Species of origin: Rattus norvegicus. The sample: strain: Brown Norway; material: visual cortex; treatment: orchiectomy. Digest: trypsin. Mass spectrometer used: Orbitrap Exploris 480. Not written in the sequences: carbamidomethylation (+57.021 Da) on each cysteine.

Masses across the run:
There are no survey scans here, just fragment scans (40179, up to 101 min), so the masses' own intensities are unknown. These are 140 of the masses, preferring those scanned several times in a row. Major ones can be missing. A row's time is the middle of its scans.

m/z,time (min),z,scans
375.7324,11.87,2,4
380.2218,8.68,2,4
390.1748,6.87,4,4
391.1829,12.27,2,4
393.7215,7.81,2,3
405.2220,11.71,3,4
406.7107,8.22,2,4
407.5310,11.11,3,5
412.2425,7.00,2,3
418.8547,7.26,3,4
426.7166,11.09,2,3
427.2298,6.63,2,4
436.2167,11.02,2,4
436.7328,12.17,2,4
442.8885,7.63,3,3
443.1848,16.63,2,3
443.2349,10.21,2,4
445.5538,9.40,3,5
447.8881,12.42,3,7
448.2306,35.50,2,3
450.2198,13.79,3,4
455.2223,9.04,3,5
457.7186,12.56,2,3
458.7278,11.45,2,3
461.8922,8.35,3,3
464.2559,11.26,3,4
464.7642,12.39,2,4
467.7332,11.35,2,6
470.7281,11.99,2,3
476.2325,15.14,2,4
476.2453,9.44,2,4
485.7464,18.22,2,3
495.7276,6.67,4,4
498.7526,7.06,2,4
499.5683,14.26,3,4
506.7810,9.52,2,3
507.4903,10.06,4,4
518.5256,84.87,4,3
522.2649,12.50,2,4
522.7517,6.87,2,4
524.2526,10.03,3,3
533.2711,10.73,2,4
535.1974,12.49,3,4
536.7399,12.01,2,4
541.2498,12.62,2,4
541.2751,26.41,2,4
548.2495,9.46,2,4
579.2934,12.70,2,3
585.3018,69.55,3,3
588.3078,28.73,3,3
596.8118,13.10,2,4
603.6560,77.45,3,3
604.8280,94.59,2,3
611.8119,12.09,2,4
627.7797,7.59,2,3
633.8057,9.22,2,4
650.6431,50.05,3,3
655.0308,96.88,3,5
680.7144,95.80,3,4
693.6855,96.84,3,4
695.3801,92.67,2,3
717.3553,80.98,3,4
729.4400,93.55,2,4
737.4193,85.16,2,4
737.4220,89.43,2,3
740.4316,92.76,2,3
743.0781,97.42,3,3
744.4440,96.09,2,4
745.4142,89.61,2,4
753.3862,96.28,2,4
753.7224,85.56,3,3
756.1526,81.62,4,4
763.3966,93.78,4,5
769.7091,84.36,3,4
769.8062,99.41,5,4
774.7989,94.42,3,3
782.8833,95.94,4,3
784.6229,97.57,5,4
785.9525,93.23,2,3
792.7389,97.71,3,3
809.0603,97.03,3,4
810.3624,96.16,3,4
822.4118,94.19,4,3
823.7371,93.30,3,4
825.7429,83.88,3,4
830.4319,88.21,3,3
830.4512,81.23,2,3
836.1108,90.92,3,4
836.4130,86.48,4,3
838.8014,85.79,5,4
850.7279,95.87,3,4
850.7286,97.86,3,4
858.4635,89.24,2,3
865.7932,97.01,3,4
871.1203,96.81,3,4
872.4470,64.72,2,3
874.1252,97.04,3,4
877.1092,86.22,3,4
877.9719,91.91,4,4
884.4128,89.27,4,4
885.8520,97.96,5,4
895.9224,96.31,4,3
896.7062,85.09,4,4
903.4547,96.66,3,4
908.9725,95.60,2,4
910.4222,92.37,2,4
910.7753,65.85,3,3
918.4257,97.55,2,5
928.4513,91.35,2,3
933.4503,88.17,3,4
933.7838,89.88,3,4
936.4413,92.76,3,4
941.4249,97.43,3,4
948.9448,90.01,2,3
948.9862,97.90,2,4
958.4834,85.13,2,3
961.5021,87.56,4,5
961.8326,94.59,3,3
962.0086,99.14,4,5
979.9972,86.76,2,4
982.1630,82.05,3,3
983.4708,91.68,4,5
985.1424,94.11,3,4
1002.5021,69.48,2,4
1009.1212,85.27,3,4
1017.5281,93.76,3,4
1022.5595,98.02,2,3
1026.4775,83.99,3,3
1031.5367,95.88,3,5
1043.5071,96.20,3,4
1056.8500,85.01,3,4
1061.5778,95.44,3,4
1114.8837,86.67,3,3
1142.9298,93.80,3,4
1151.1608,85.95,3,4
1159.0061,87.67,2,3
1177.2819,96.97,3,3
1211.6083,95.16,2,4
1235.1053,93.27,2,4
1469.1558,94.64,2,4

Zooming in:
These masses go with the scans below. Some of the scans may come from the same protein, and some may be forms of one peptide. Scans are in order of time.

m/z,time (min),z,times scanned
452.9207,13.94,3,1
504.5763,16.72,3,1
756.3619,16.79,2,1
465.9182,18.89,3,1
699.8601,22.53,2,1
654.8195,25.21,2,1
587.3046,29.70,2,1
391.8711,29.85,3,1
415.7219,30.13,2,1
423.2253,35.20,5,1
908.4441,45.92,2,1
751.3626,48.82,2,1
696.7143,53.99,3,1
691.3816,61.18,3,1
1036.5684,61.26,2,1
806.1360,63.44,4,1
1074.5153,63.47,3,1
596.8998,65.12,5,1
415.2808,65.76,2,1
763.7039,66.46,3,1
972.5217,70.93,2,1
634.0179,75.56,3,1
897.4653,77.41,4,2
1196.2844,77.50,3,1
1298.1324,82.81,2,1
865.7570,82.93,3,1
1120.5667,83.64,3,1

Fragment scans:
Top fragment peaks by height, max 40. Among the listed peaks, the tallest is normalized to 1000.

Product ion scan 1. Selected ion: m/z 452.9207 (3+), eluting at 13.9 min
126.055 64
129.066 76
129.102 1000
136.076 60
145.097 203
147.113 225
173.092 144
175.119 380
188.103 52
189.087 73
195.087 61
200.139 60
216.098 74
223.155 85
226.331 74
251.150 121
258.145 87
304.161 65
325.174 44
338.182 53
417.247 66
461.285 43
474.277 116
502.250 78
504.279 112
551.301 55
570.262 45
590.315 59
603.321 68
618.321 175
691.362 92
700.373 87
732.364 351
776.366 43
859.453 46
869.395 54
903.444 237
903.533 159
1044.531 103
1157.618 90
Putative IDs:
1. AKIGQGTKAPEEK - 0.90
Ion assignments:
129.102,y1-H2O
147.113,y1
1044.531,y10
1157.618,y11
258.145,y2-H2O
502.250,y4
200.139,b2
859.453,y8
Probable co-eluting peptide: ATNNSLER/2 at m/z 452.73, with b2 173.092, y1 175.119, y2 304.161, y3 417.247, y4 504.279, y5 618.321, y6 732.364

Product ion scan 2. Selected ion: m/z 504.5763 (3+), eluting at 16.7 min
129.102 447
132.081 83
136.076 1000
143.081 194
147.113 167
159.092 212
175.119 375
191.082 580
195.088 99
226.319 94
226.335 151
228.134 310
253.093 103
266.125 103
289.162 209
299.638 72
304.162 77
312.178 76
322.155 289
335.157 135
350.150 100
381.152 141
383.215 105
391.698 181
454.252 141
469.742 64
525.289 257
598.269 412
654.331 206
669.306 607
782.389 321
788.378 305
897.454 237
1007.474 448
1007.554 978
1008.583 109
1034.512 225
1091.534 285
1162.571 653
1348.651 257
Putative IDs:
1. YWAGHDKEAAAHR - 0.99
Ion assignments:
136.076,immonium Y
1162.571,y11
669.306,b12²⁺
175.119,y1
322.155,a2
1091.534,y10
525.289,y5
1348.651,y12
897.454,y8
1034.512,y9
159.092,immonium W
654.331,y6
143.081,internal AA
454.252,y4
381.152,internal AGHD
383.215,y3
266.125,internal AGH
253.093,internal HD
350.150,b2
195.088,internal GH
312.178,y2

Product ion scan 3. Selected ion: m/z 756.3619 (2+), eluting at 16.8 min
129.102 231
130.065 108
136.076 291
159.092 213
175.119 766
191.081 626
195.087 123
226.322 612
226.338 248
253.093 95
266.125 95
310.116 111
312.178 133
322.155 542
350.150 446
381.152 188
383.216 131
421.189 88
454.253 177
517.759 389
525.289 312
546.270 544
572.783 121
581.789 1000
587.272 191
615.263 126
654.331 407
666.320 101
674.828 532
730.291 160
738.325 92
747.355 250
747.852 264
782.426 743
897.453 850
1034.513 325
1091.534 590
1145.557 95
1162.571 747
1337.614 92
The same neutral mass as scan 2, at another charge and at about the same time. Recurring here: that scan's y3, y4, y5, y6, y8, y9, y10 and y11.
Putative IDs:
1. YWAGHDKEAAAHR - 0.99
Ion assignments:
581.789,y11²⁺
897.453,y8
175.119,y1
1162.571,y11
782.426,y7
1091.534,y10
546.270,y10²⁺
322.155,a2
674.828,y12²⁺
350.150,b2
654.331,y6
517.759,y9²⁺
1034.513,y9
525.289,y5
136.076,immonium Y
747.852,precursor-NH3²⁺
747.355,precursor-H2O²⁺
159.092,immonium W
587.272,a5
381.152,internal AGHD
454.253,y4
730.291,b6
312.178,y2
383.216,y3
615.263,b5
195.087,internal GH
572.783,y11-H2O²⁺
310.116,internal GHD
666.320,y12-NH3²⁺
253.093,internal HD
266.125,internal AGH
421.189,b3

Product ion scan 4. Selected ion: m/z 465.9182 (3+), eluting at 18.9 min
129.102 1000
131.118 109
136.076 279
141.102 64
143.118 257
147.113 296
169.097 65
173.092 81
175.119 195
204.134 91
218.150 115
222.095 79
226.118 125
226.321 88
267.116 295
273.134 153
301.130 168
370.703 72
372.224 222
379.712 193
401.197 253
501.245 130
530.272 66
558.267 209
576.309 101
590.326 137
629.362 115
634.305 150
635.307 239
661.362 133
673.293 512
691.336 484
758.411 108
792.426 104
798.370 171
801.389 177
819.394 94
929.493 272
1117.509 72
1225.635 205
Putative IDs:
1. AVKRPASMYSTGK - 0.90
Ion assignments:
129.102,y1-H2O
147.113,y1
136.076,immonium Y
143.118,a2
1225.635,y11
204.134,y2
141.102,b3-H2O²⁺

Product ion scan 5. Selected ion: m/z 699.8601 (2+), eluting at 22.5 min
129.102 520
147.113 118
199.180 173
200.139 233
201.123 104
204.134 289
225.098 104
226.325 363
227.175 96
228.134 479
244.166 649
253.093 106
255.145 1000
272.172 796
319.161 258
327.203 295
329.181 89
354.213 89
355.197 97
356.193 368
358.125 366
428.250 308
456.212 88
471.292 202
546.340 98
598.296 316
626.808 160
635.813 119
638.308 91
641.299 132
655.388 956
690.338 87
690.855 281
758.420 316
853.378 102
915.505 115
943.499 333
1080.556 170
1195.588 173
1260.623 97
Putative IDs:
1. ILYRPDGQHDGK - 0.99
Ion assignments:
129.102,y1-H2O
943.499,b8
598.296,b10²⁺
758.420,b6
204.134,y2
690.855,precursor-H2O²⁺
319.161,y3
199.180,a2
1195.588,b10
1080.556,b9
626.808,b11²⁺
641.299,y6
147.113,y1
915.505,a8
853.378,y8
546.340,b4
227.175,b2

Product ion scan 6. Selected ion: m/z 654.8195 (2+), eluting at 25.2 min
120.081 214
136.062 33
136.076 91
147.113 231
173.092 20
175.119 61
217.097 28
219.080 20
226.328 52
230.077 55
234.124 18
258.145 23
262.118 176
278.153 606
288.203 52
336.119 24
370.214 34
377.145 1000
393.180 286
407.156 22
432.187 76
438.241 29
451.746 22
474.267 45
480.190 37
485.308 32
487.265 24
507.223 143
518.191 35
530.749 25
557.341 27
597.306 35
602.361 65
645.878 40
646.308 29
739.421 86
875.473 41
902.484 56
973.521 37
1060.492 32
Putative IDs:
1. N[Deamidated]GYAYHKGELR - 0.99
Ion assignments:
136.076,immonium Y
739.421,y6
602.361,y5
175.119,y1
902.484,y7
288.203,y2
474.267,y4
973.521,y8
597.306,y10²⁺
370.214,y6²⁺
646.308,precursor-NH3²⁺
336.119,b3
487.265,y8²⁺
407.156,b4
451.746,y7²⁺

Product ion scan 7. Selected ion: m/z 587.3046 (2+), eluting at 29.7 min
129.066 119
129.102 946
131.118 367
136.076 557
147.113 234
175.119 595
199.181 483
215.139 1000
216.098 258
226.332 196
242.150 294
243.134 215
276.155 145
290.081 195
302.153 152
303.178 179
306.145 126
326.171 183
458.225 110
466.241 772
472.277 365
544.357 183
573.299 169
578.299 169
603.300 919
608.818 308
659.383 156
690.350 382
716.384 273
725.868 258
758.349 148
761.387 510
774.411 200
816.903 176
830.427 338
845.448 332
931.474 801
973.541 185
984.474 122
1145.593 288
Putative IDs:
1. EITNIHYQR - 0.99
Ion assignments:
215.139,a2
603.300,y4
931.474,y7
466.241,y3
175.119,y1
136.076,immonium Y
830.427,y6
716.384,y5
216.098,internal TN
243.134,b2
326.171,b3-H2O
303.178,y2
578.299,precursor-H2O²⁺
302.153,y4²⁺
458.225,b4

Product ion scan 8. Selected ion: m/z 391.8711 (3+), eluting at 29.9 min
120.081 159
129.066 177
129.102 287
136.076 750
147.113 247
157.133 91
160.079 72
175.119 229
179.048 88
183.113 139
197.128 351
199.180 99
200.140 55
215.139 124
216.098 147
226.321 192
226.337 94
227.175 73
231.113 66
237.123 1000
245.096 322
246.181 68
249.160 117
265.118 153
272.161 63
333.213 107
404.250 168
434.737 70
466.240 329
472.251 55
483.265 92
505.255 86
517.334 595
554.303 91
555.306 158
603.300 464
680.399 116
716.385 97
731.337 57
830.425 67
The same neutral mass as scan 7, at another charge and at about the same time. The peaks in common include scan 7's y1, y3, y4, y5 and y6.
Putative IDs:
1. EITNIHYQR - 0.99
Ion assignments:
136.076,immonium Y
603.300,y4
466.240,y3
175.119,y1
215.139,a2
716.385,y5
830.425,y6

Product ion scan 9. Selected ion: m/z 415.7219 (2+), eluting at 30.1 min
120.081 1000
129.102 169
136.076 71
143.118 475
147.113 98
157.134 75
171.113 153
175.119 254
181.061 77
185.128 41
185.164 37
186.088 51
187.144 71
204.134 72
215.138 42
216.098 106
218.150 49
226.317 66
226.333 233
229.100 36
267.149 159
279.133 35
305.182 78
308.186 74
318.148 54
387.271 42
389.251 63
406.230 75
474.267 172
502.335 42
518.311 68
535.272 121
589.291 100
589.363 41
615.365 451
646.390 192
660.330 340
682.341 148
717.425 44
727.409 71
Putative IDs:
1. LQDLADR - 0.20
2. QEVADLR - 0.15
3. ALENDLR - 0.05
Another sequence also explains some of the peaks.
Ion assignments for the first candidate:
175.119,y1
474.267,y4
589.291,y5
Probable co-eluting peptide: FFETSAK/2 at m/z 415.21, with y1 147.113, y2 218.150, y3 305.182, y4 406.230, y5 535.272, y6 682.341

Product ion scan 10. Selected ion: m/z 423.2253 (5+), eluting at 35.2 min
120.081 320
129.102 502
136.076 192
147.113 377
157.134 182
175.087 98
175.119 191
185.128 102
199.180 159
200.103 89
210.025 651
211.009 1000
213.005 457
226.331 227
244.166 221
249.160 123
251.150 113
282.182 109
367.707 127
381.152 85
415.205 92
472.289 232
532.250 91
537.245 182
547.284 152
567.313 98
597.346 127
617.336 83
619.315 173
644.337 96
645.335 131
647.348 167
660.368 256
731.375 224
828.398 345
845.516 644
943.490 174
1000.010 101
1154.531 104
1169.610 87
Putative IDs:
1. ILYRPDGQHDGKLFSTHK - 0.60
Ion assignments:
129.102,y1-H2O
147.113,y1
120.081,immonium F
136.076,immonium Y
943.490,b8
619.315,y5
199.180,a2
1000.010,y17²⁺
1169.610,y10

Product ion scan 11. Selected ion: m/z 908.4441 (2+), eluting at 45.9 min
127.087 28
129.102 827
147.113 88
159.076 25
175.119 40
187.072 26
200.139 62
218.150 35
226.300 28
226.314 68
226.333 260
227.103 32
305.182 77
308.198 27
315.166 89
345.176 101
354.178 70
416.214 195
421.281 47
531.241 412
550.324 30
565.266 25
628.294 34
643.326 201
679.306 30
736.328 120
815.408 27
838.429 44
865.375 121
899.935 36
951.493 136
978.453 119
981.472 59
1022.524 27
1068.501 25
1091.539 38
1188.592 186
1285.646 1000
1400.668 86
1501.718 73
Putative IDs:
1. DAKTDPPIIEGNMESAK - 0.99
Ion assignments:
1285.646,y12
129.102,y1-H2O
531.241,b5
643.326,y12²⁺
416.214,b4
1188.592,y11
865.375,y8
736.328,y7
978.453,y9
345.176,internal KTD
315.166,b3
147.113,y1
1400.668,y13
305.182,y3
1501.718,y14
200.139,y2-H2O
421.281,internal PPII
838.429,b8
1091.539,y10
899.935,precursor-NH3²⁺
218.150,y2
628.294,b6
679.306,y6
550.324,internal PPIIE
815.408,y15²⁺
308.198,internal PPI
187.072,b2
159.076,a2
565.266,y5

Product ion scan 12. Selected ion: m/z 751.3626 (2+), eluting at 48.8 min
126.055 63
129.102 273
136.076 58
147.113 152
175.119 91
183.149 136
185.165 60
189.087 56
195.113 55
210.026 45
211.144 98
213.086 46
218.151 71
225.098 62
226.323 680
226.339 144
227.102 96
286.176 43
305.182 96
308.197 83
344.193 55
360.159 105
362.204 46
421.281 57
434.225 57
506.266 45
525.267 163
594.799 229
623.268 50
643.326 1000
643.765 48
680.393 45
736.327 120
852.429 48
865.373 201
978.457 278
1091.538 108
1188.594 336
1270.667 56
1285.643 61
Relative to scan 11, this peptide measures about 314.16 Da lighter. Shared peaks include scan 11's y3, y7, y8, y9, y10, y11, y12 and y12²⁺.
Putative IDs:
1. TDPPIIEGNMESAK - 0.99
Ion assignments:
643.326,y12²⁺
1188.594,y11
978.457,y9
129.102,y1-H2O
594.799,y11²⁺
865.373,y8
147.113,y1
183.149,internal PI-CO
736.327,y7
1091.538,y10
211.144,internal PI
305.182,y3
308.197,internal PPI
218.151,y2
1285.643,y12
421.281,internal PPII
434.225,y4
189.087,a2
195.113,internal PP
213.086,internal DP
506.266,b5-H2O

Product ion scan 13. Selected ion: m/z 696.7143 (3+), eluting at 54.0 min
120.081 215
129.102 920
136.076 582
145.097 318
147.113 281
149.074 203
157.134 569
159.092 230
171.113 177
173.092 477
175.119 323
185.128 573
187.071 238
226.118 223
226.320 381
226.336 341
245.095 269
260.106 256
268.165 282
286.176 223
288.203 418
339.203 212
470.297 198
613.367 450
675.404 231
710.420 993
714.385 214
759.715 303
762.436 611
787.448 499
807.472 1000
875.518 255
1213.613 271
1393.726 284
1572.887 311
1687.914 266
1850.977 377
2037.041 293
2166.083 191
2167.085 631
Putative IDs:
1. KVLEPM[Oxidation]PTTAEISTSGAVLK - 0.90
Ion assignments:
129.102,y1-H2O
762.436,y8
147.113,y1
1213.613,b11
875.518,y9
675.404,y7
714.385,b6
470.297,b4

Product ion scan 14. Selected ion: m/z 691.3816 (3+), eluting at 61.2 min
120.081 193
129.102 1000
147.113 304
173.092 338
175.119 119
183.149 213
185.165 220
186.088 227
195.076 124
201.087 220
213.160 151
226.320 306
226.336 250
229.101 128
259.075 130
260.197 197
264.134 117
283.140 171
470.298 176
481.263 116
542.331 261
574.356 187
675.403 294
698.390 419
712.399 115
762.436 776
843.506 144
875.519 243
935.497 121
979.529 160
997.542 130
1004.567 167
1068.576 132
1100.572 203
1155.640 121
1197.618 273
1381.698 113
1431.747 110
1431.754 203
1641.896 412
Against scan 13, this peptide measures about 16.00 Da lighter. Recurring here: scan 13's b4, y1, y7, y8 and y9. Moved by the same mass: that scan's b6 to 698.390, b11 to 1197.618.
Putative IDs:
1. KVLEPMPTTAEISTSGAVLK - 0.99
Ion assignments:
129.102,y1-H2O
762.436,y8
698.390,b6
147.113,y1
675.403,y7
1197.618,b11
875.519,y9
260.197,y2
574.356,y6
470.298,b4
1004.567,y10
979.529,b9-H2O
1068.576,b10
997.542,b9

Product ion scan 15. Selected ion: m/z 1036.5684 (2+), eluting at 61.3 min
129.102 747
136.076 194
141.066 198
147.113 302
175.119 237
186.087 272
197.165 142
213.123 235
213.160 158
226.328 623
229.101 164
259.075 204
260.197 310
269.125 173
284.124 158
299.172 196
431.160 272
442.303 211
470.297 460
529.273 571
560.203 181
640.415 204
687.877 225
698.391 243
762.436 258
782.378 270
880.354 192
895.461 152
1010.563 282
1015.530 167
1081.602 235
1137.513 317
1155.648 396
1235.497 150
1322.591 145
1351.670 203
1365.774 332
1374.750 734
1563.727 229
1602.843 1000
Same neutral mass as scan 14, in a different charge state and at about the same time. The peaks in common include scan 14's b4, b6, y1, y2 and y8.
Putative IDs:
1. KVLEPMPTTAEISTSGAVLK - 0.90
Ion assignments:
1602.843,y16
129.102,y1-H2O
1374.750,y14
470.297,b4
260.197,y2
147.113,y1
762.436,y8
698.391,b6
687.877,y14²⁺
442.303,a4

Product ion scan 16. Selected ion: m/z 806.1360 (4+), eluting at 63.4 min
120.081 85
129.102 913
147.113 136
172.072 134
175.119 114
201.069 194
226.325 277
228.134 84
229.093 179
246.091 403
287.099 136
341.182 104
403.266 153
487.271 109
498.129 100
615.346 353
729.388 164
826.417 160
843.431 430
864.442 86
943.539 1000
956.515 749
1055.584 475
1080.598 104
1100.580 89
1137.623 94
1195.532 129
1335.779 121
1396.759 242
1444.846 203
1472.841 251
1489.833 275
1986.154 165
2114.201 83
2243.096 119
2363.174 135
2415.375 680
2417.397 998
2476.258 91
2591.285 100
Putative IDs:
1. MNNGDVDLTNDRYSMVGGNLVINNPDKQK - 0.90
Ion assignments:
129.102,y1-H2O
956.515,y8
1055.584,y9
843.431,y7
246.091,b2
615.346,y5
1396.759,y13
229.093,internal GGN
729.388,y6
403.266,y3
287.099,internal NGD
147.113,y1
2363.174,y21
341.182,internal PDK
2591.285,y23
2476.258,y22
864.442,y23³⁺
Probable co-eluting peptide: MGLKGPLKTPIAAGHPSMNLLLR/3 at m/z 805.80, with y1 175.119, b5 487.271, y8 943.539, y9 1080.598, y10 1137.623, b14 1335.779, b15 1472.841, y14 1489.833

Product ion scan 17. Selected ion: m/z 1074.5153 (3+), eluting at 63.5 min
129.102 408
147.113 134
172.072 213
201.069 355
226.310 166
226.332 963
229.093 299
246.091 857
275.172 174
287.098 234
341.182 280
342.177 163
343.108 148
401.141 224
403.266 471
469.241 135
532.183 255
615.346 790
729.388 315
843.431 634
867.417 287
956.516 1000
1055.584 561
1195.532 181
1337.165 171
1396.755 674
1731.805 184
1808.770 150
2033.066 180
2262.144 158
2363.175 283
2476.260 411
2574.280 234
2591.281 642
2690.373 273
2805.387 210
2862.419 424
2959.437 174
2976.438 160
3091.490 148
Same neutral mass as scan 16, in a different charge state and at about the same time. Shared peaks include that scan's y6, y7, y8, y9, y13, y21, y22 and y23.
Putative IDs:
1. MNNGDVDLTNDRYSMVGGNLVINNPDKQK - 0.99
Ion assignments:
956.516,y8
246.091,b2
615.346,y5
1396.755,y13
2591.281,y23
843.431,y7
1055.584,y9
403.266,y3
2862.419,y26
2476.260,y22
129.102,y1-H2O
729.388,y6
229.093,internal NN
2363.175,y21
341.182,internal PDK
2690.373,y24
532.183,b5
2574.280,y23-NH3
287.098,internal NGD
401.141,internal NNGD
172.072,internal NG
2805.387,y25
2033.066,y18
2959.437,y27-NH3
275.172,y2
1337.165,y24-NH3²⁺
342.177,internal INN
2976.438,y27
2262.144,y20
1808.770,b16-NH3
343.108,b3-NH3
469.241,internal PDKQ
147.113,y1

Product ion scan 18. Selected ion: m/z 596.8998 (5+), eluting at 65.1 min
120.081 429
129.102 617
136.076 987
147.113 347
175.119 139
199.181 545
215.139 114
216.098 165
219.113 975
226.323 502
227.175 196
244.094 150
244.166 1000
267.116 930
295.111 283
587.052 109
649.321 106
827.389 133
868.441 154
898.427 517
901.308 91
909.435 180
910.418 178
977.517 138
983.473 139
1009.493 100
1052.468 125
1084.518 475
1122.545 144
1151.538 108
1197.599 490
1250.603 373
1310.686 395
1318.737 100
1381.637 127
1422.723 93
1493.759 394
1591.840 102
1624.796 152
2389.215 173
Putative IDs:
1. QFAGPHFAAVNSSNEIIITDFHNHSVK - 0.60
Ion assignments:
129.102,y1-H2O
1197.599,y10
1084.518,y9
120.081,immonium F
1310.686,y11
147.113,y1
909.435,b9-H2O
910.418,b9-NH3
868.441,y7
1122.545,b11-H2O
983.473,y8
827.389,b16-NH3²⁺
1009.493,b10-NH3

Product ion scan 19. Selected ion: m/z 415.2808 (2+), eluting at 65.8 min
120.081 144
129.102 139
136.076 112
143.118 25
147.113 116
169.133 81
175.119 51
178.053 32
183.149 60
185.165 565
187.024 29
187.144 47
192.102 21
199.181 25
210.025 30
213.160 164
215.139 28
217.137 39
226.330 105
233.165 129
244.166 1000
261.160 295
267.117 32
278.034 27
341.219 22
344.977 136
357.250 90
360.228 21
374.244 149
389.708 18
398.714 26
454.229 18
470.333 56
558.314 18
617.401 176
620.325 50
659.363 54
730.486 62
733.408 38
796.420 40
Putative IDs:
1. VLFLIPK - 0.99
Ion assignments:
244.166,y2
185.165,a2
261.160,internal LF
617.401,y5
213.160,b2
374.244,internal LFL
120.081,immonium F
129.102,y1-H2O
233.165,internal LF-CO
147.113,y1
357.250,y3
730.486,y6
470.333,y4
360.228,b3

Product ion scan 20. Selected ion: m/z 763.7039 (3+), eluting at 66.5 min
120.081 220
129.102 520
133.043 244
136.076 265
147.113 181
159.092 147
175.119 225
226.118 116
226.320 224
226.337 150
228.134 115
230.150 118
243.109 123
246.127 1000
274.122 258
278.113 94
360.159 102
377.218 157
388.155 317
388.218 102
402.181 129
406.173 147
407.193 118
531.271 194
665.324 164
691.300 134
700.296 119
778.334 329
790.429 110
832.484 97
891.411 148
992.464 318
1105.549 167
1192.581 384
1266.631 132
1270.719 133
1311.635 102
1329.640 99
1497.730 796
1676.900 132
Putative IDs:
1. CLQNYIPAHSLTLSCPVCR - 0.99
Ion assignments:
246.127,a2
1497.730,y13
1192.581,y10
778.334,y6
992.464,y8
136.076,immonium Y
274.122,b2
133.043,a1
175.119,y1
531.271,y4
1105.549,y9
665.324,y11²⁺
891.411,y7
406.173,internal QNY
691.300,y5
402.181,b3
243.109,internal QN
1311.635,y11-H2O
1329.640,y11
278.113,internal NY

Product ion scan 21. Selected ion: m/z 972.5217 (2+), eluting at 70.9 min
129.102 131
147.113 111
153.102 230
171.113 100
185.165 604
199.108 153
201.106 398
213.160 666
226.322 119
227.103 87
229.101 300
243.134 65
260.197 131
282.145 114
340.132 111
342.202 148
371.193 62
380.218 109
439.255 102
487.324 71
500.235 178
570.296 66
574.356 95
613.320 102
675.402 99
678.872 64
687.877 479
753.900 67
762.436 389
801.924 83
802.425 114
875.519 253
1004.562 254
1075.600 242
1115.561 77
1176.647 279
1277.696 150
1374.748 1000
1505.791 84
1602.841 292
Relative to scan 15, the neutral mass is about 128.09 Da lighter. Shared peaks include that scan's y1, y2, y8, y14, y14²⁺ and y16. Shifted by that mass: that scan's b4 to 342.202 (b3 here), b6 to 570.296 (b5 here).
Putative IDs:
1. VLEPMPTTAEISTSGAVLK - 0.99
Ion assignments:
1374.748,y14
213.160,b2
185.165,a2
687.877,y14²⁺
201.106,internal PM-CO
762.436,y8
229.101,internal PM
1602.841,y16
1176.647,y12
1004.562,y10
875.519,y9
1075.600,y11
500.235,internal PTTAE
199.108,internal PT
1277.696,y13
342.202,b3
260.197,y2
129.102,y1-H2O
802.425,y16²⁺ M+1
147.113,y1
613.320,internal PTTAEI
439.255,b4
171.113,internal AV
675.402,y7
574.356,y6
227.103,internal EP
1505.791,y15
801.924,y16²⁺
487.324,y5
570.296,b5
243.134,internal LE
678.872,y14-H2O²⁺
371.193,internal PTTA

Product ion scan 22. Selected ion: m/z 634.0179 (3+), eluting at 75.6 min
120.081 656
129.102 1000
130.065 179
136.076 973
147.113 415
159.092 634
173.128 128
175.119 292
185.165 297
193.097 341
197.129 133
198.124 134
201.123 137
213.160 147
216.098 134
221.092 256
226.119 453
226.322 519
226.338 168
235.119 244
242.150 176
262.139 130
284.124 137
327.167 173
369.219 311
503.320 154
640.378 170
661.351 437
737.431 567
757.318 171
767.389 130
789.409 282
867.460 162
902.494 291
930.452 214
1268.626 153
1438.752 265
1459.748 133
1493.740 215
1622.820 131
Putative IDs:
1. VLQSQLDTLLQGQESIK - 0.90
Ion assignments:
129.102,y1-H2O
661.351,y6
147.113,y1
185.165,a2
902.494,y8
789.409,y7
867.460,b8-H2O
213.160,b2
767.389,b7-NH3
Probable co-eluting peptide: GYIWNYGALPQTWEDPHLKDK/4 at m/z 633.56, with b2 221.092, y2 262.139, y4 503.320, y5 640.378, y6 737.431, y10 1268.626, y12 1493.740

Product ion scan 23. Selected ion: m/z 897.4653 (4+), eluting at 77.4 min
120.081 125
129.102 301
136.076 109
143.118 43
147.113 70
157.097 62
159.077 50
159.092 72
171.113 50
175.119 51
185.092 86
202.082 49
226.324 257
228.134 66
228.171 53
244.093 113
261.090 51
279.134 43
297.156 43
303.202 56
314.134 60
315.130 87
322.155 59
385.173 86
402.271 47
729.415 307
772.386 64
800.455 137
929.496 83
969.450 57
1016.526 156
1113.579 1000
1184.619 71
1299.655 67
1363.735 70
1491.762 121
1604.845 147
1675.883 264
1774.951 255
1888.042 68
Putative IDs:
1. VKAFNNKGDGPYSLIAVINSAQDAPSEAPTEVGVK - 0.90
Ion assignments:
1113.579,y11
729.415,y7
129.102,y1-H2O
1675.883,b16
1774.951,b17
1016.526,y10
1604.845,b15
800.455,y8
120.081,immonium F
1491.762,b14
244.093,internal QD
136.076,immonium Y
315.130,internal AQD
185.092,internal PS
385.173,internal APSE
929.496,y9
1184.619,y12
147.113,y1
1888.042,b18
1299.655,y13
228.134,internal IN
157.097,internal VG
314.134,internal PSE
303.202,y3
228.171,b2
159.077,internal SA
171.113,internal AV
202.082,internal NS
402.271,y4
143.118,internal AV-CO

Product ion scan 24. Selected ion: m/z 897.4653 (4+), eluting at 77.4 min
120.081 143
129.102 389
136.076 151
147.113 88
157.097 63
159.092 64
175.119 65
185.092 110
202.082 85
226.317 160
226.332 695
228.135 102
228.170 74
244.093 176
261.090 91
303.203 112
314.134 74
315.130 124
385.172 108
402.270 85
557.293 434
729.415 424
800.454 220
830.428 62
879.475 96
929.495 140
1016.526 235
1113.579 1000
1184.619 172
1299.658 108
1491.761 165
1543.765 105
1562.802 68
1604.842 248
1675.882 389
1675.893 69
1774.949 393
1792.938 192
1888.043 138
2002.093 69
Same precursor as scan 23 and at about the same time. Recurring here: that scan's y3, y4, y7, y8, y9, y10, y11 and y12.
Putative IDs:
1. VKAFNNKGDGPYSLIAVINSAQDAPSEAPTEVGVK - 0.99
Ion assignments:
1113.579,y11
557.293,y11²⁺
729.415,y7
1774.949,b17
1675.882,b16
129.102,y1-H2O
1604.842,b15
1016.526,y10
800.454,y8
244.093,internal QD
1184.619,y12
1491.761,b14
136.076,immonium Y
120.081,immonium F
929.495,y9
1888.043,b18
315.130,internal AQD
303.203,y3
185.092,internal PS
385.172,internal APSE
228.135,internal IN
147.113,y1
402.270,y4
202.082,internal NS
228.170,b2
314.134,internal PSE
2002.093,b19
157.097,internal VG

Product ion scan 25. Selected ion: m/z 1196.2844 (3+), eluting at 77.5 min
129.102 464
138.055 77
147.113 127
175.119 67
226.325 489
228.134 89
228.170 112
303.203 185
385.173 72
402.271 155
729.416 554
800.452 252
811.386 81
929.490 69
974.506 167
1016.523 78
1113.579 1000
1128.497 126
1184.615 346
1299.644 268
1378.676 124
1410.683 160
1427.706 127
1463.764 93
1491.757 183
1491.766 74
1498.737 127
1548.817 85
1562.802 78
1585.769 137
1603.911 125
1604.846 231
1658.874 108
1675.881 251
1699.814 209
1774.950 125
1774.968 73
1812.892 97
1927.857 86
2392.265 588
Same neutral mass as scan 23, at another charge and at about the same time. Recurring here: scan 23's y4, y7, y8, y9, y10, y11, y12 and y13.
Putative IDs:
1. VKAFNNKGDGPYSLIAVINSAQDAPSEAPTEVGVK - 0.99
Ion assignments:
1113.579,y11
729.416,y7
129.102,y1-H2O
1184.615,y12
1299.644,y13
800.452,y8
1675.881,b16
1604.846,b15
1699.814,y17
303.203,y3
1491.757,b14
974.506,b9
1410.683,y14-NH3
402.271,y4
1585.769,y16
1427.706,y14
147.113,y1
1498.737,y15
1774.950,b17
1378.676,b13
228.170,b2
1812.892,y18
1463.764,a14
228.134,internal IN
1016.523,y10
385.173,internal APSE
929.490,y9

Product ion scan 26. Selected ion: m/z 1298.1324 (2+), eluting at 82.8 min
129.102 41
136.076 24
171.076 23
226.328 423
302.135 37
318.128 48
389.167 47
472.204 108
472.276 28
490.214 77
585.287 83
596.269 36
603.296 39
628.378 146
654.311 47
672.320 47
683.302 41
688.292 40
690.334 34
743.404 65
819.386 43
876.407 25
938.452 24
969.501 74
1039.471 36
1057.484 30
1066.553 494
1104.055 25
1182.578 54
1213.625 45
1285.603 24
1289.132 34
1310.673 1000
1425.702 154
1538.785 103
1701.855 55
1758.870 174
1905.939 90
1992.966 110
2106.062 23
Putative IDs:
1. STEATLSFGYLDPFPPEDRPEVK - 0.99
Ion assignments:
1310.673,y11
1066.553,y9
1758.870,y15
1425.702,y12
628.378,y5
1992.966,y17
472.204,b5-H2O
1538.785,y13
1905.939,y16
585.287,b6-H2O
490.214,b5
969.501,y8
743.404,y6
1701.855,y14
318.128,b3
672.320,b7-H2O
389.167,b4
1213.625,y10
819.386,b8-H2O
129.102,y1-H2O
683.302,internal PFPPED
603.296,b6
302.135,internal TEA
1039.471,b10-H2O
1289.132,precursor-H2O²⁺
690.334,b7
1057.484,b10
472.276,y4
876.407,b9-H2O
1104.055,y19²⁺
1285.603,b12
136.076,immonium Y
2106.062,y18
171.076,b2-H2O

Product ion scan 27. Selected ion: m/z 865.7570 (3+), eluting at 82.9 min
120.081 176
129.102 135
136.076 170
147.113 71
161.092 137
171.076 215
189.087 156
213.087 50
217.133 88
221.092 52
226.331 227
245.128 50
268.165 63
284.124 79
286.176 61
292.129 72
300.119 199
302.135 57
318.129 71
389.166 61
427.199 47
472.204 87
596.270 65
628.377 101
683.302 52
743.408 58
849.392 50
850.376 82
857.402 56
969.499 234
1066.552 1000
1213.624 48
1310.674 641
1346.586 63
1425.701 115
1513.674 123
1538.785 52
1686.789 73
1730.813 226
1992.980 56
Same neutral mass as scan 26, at another charge and at about the same time. Shared peaks include scan 26's y6, y8, y9, y10, y11, y12, y13 and y17.
Putative IDs:
1. STEATLSFGYLDPFPPEDRPEVK - 0.99
Ion assignments:
1066.552,y9
1310.674,y11
969.499,y8
171.076,b2-H2O
300.119,b3-H2O
120.081,immonium F
136.076,immonium Y
189.087,b2
161.092,a2
129.102,y1-H2O
1425.701,y12
628.377,y5
217.133,internal PF-CO
472.204,b5-H2O
284.124,internal TEA-H2O
292.129,internal SFG
147.113,y1
318.129,b3
268.165,internal ATL-H2O
286.176,internal ATL
389.166,b4
743.408,y6
302.135,internal TEA
1992.980,y17
683.302,internal PFPPED
221.092,internal GY
1538.785,y13
213.087,internal DP
245.128,internal PF
1213.624,y10

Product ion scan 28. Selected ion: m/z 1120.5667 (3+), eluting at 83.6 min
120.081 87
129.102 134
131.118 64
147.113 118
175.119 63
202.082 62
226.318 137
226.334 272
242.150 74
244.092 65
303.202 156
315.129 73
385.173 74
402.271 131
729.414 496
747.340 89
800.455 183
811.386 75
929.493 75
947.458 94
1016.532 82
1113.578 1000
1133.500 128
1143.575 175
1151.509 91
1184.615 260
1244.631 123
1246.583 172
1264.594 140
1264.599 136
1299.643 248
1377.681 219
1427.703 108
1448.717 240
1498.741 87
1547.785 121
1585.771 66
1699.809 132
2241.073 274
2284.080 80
Against scan 25, this peptide measures about 227.15 Da lighter. The peaks in common include that scan's y10, y11, y12, y13, y14, y15, y16 and y17. Shifted by that mass: that scan's b9 to 747.340 (b7 here), b13 to 1151.509 (b11 here), b14 to 1264.594 (b12 here), b15 to 1377.681 (b13 here), b16 to 1448.717 (b14 here).
Putative IDs:
1. AFNNKGDGPYSLIAVINSAQDAPSEAPTEVGVK - 0.99
Ion assignments:
1113.578,y11
729.414,y7
1184.615,y12
1299.643,y13
1448.717,b14
1377.681,b13
800.455,y8
1246.583,b12-H2O
303.202,y3
1264.594,b12
129.102,y1-H2O
1699.809,y17
402.271,y4
1133.500,b11-H2O
1547.785,b15
147.113,y1
1427.703,y14
1151.509,b11
747.340,b7
1498.741,y15
120.081,immonium F
1016.532,y10
929.493,y9
385.173,internal APSE
315.129,internal AQD
1585.771,y16
244.092,internal QD
202.082,internal NS

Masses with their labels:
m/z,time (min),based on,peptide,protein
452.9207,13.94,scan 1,AKIGQGTKAPEEK,Prkcb
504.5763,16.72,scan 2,YWAGHDKEAAAHR,Cntn1
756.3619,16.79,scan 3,YWAGHDKEAAAHR,Cntn1
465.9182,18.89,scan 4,AVKRPASMYSTGK,Trim2
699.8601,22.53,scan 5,ILYRPDGQHDGK,Cntn1
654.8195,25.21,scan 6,N[Deamidated]GYAYHKGELR,Cntn1
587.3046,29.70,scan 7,EITNIHYQR,Cntn1
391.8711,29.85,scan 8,EITNIHYQR,Cntn1
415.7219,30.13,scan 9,LQDLADR (only a guess),-
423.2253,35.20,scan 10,ILYRPDGQHDGKLFSTHK (uncertain),"Cntn1, if the peptide is right"
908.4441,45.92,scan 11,DAKTDPPIIEGNMESAK,Cntn1
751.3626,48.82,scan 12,TDPPIIEGNMESAK,Cntn1
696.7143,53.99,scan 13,KVLEPM[Oxidation]PTTAEISTSGAVLK,Cntn1
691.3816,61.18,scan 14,KVLEPMPTTAEISTSGAVLK,Cntn1
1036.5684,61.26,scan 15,KVLEPMPTTAEISTSGAVLK,Cntn1
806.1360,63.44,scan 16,MNNGDVDLTNDRYSMVGGNLVINNPDKQK,Cntn1
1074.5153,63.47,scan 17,MNNGDVDLTNDRYSMVGGNLVINNPDKQK,Cntn1
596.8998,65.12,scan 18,QFAGPHFAAVNSSNEIIITDFHNHSVK (uncertain),"Trim2, if the peptide is right"
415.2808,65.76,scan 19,VLFLIPK,Stk24
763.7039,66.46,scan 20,CLQNYIPAHSLTLSCPVCR,Trim2
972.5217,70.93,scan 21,VLEPMPTTAEISTSGAVLK,Cntn1
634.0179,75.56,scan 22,VLQSQLDTLLQGQESIK,Trim2
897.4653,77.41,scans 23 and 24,VKAFNNKGDGPYSLIAVINSAQDAPSEAPTEVGVK,Cntn1
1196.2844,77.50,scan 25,VKAFNNKGDGPYSLIAVINSAQDAPSEAPTEVGVK,Cntn1
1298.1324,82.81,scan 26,STEATLSFGYLDPFPPEDRPEVK,Cntn1
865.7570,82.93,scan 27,STEATLSFGYLDPFPPEDRPEVK,Cntn1
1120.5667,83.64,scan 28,AFNNKGDGPYSLIAVINSAQDAPSEAPTEVGVK,Cntn1

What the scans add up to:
- Scans 2, 3, 5, 6, 7, 8, 11, 12, 13, 14, 15, 16, 17, 21, 23, 24, 25, 26, 27 and 28: 12 peptides of Contactin-1 (Cntn1, Q63198). These scans cover residues 79-107, 125-147, 277-296, 367-377, 552-560, 653-669, 786-820, 846-858 and 944-955 of its 1021 residues. Scan 10 may belong here too.
- Scans 4, 20 and 22: 3 peptides of Tripartite motif-containing protein 2 (Trim2, D3ZQG6). These scans cover residues 46-64, 236-252 and 450-462 of its 744 residues. Scan 18 may belong here too.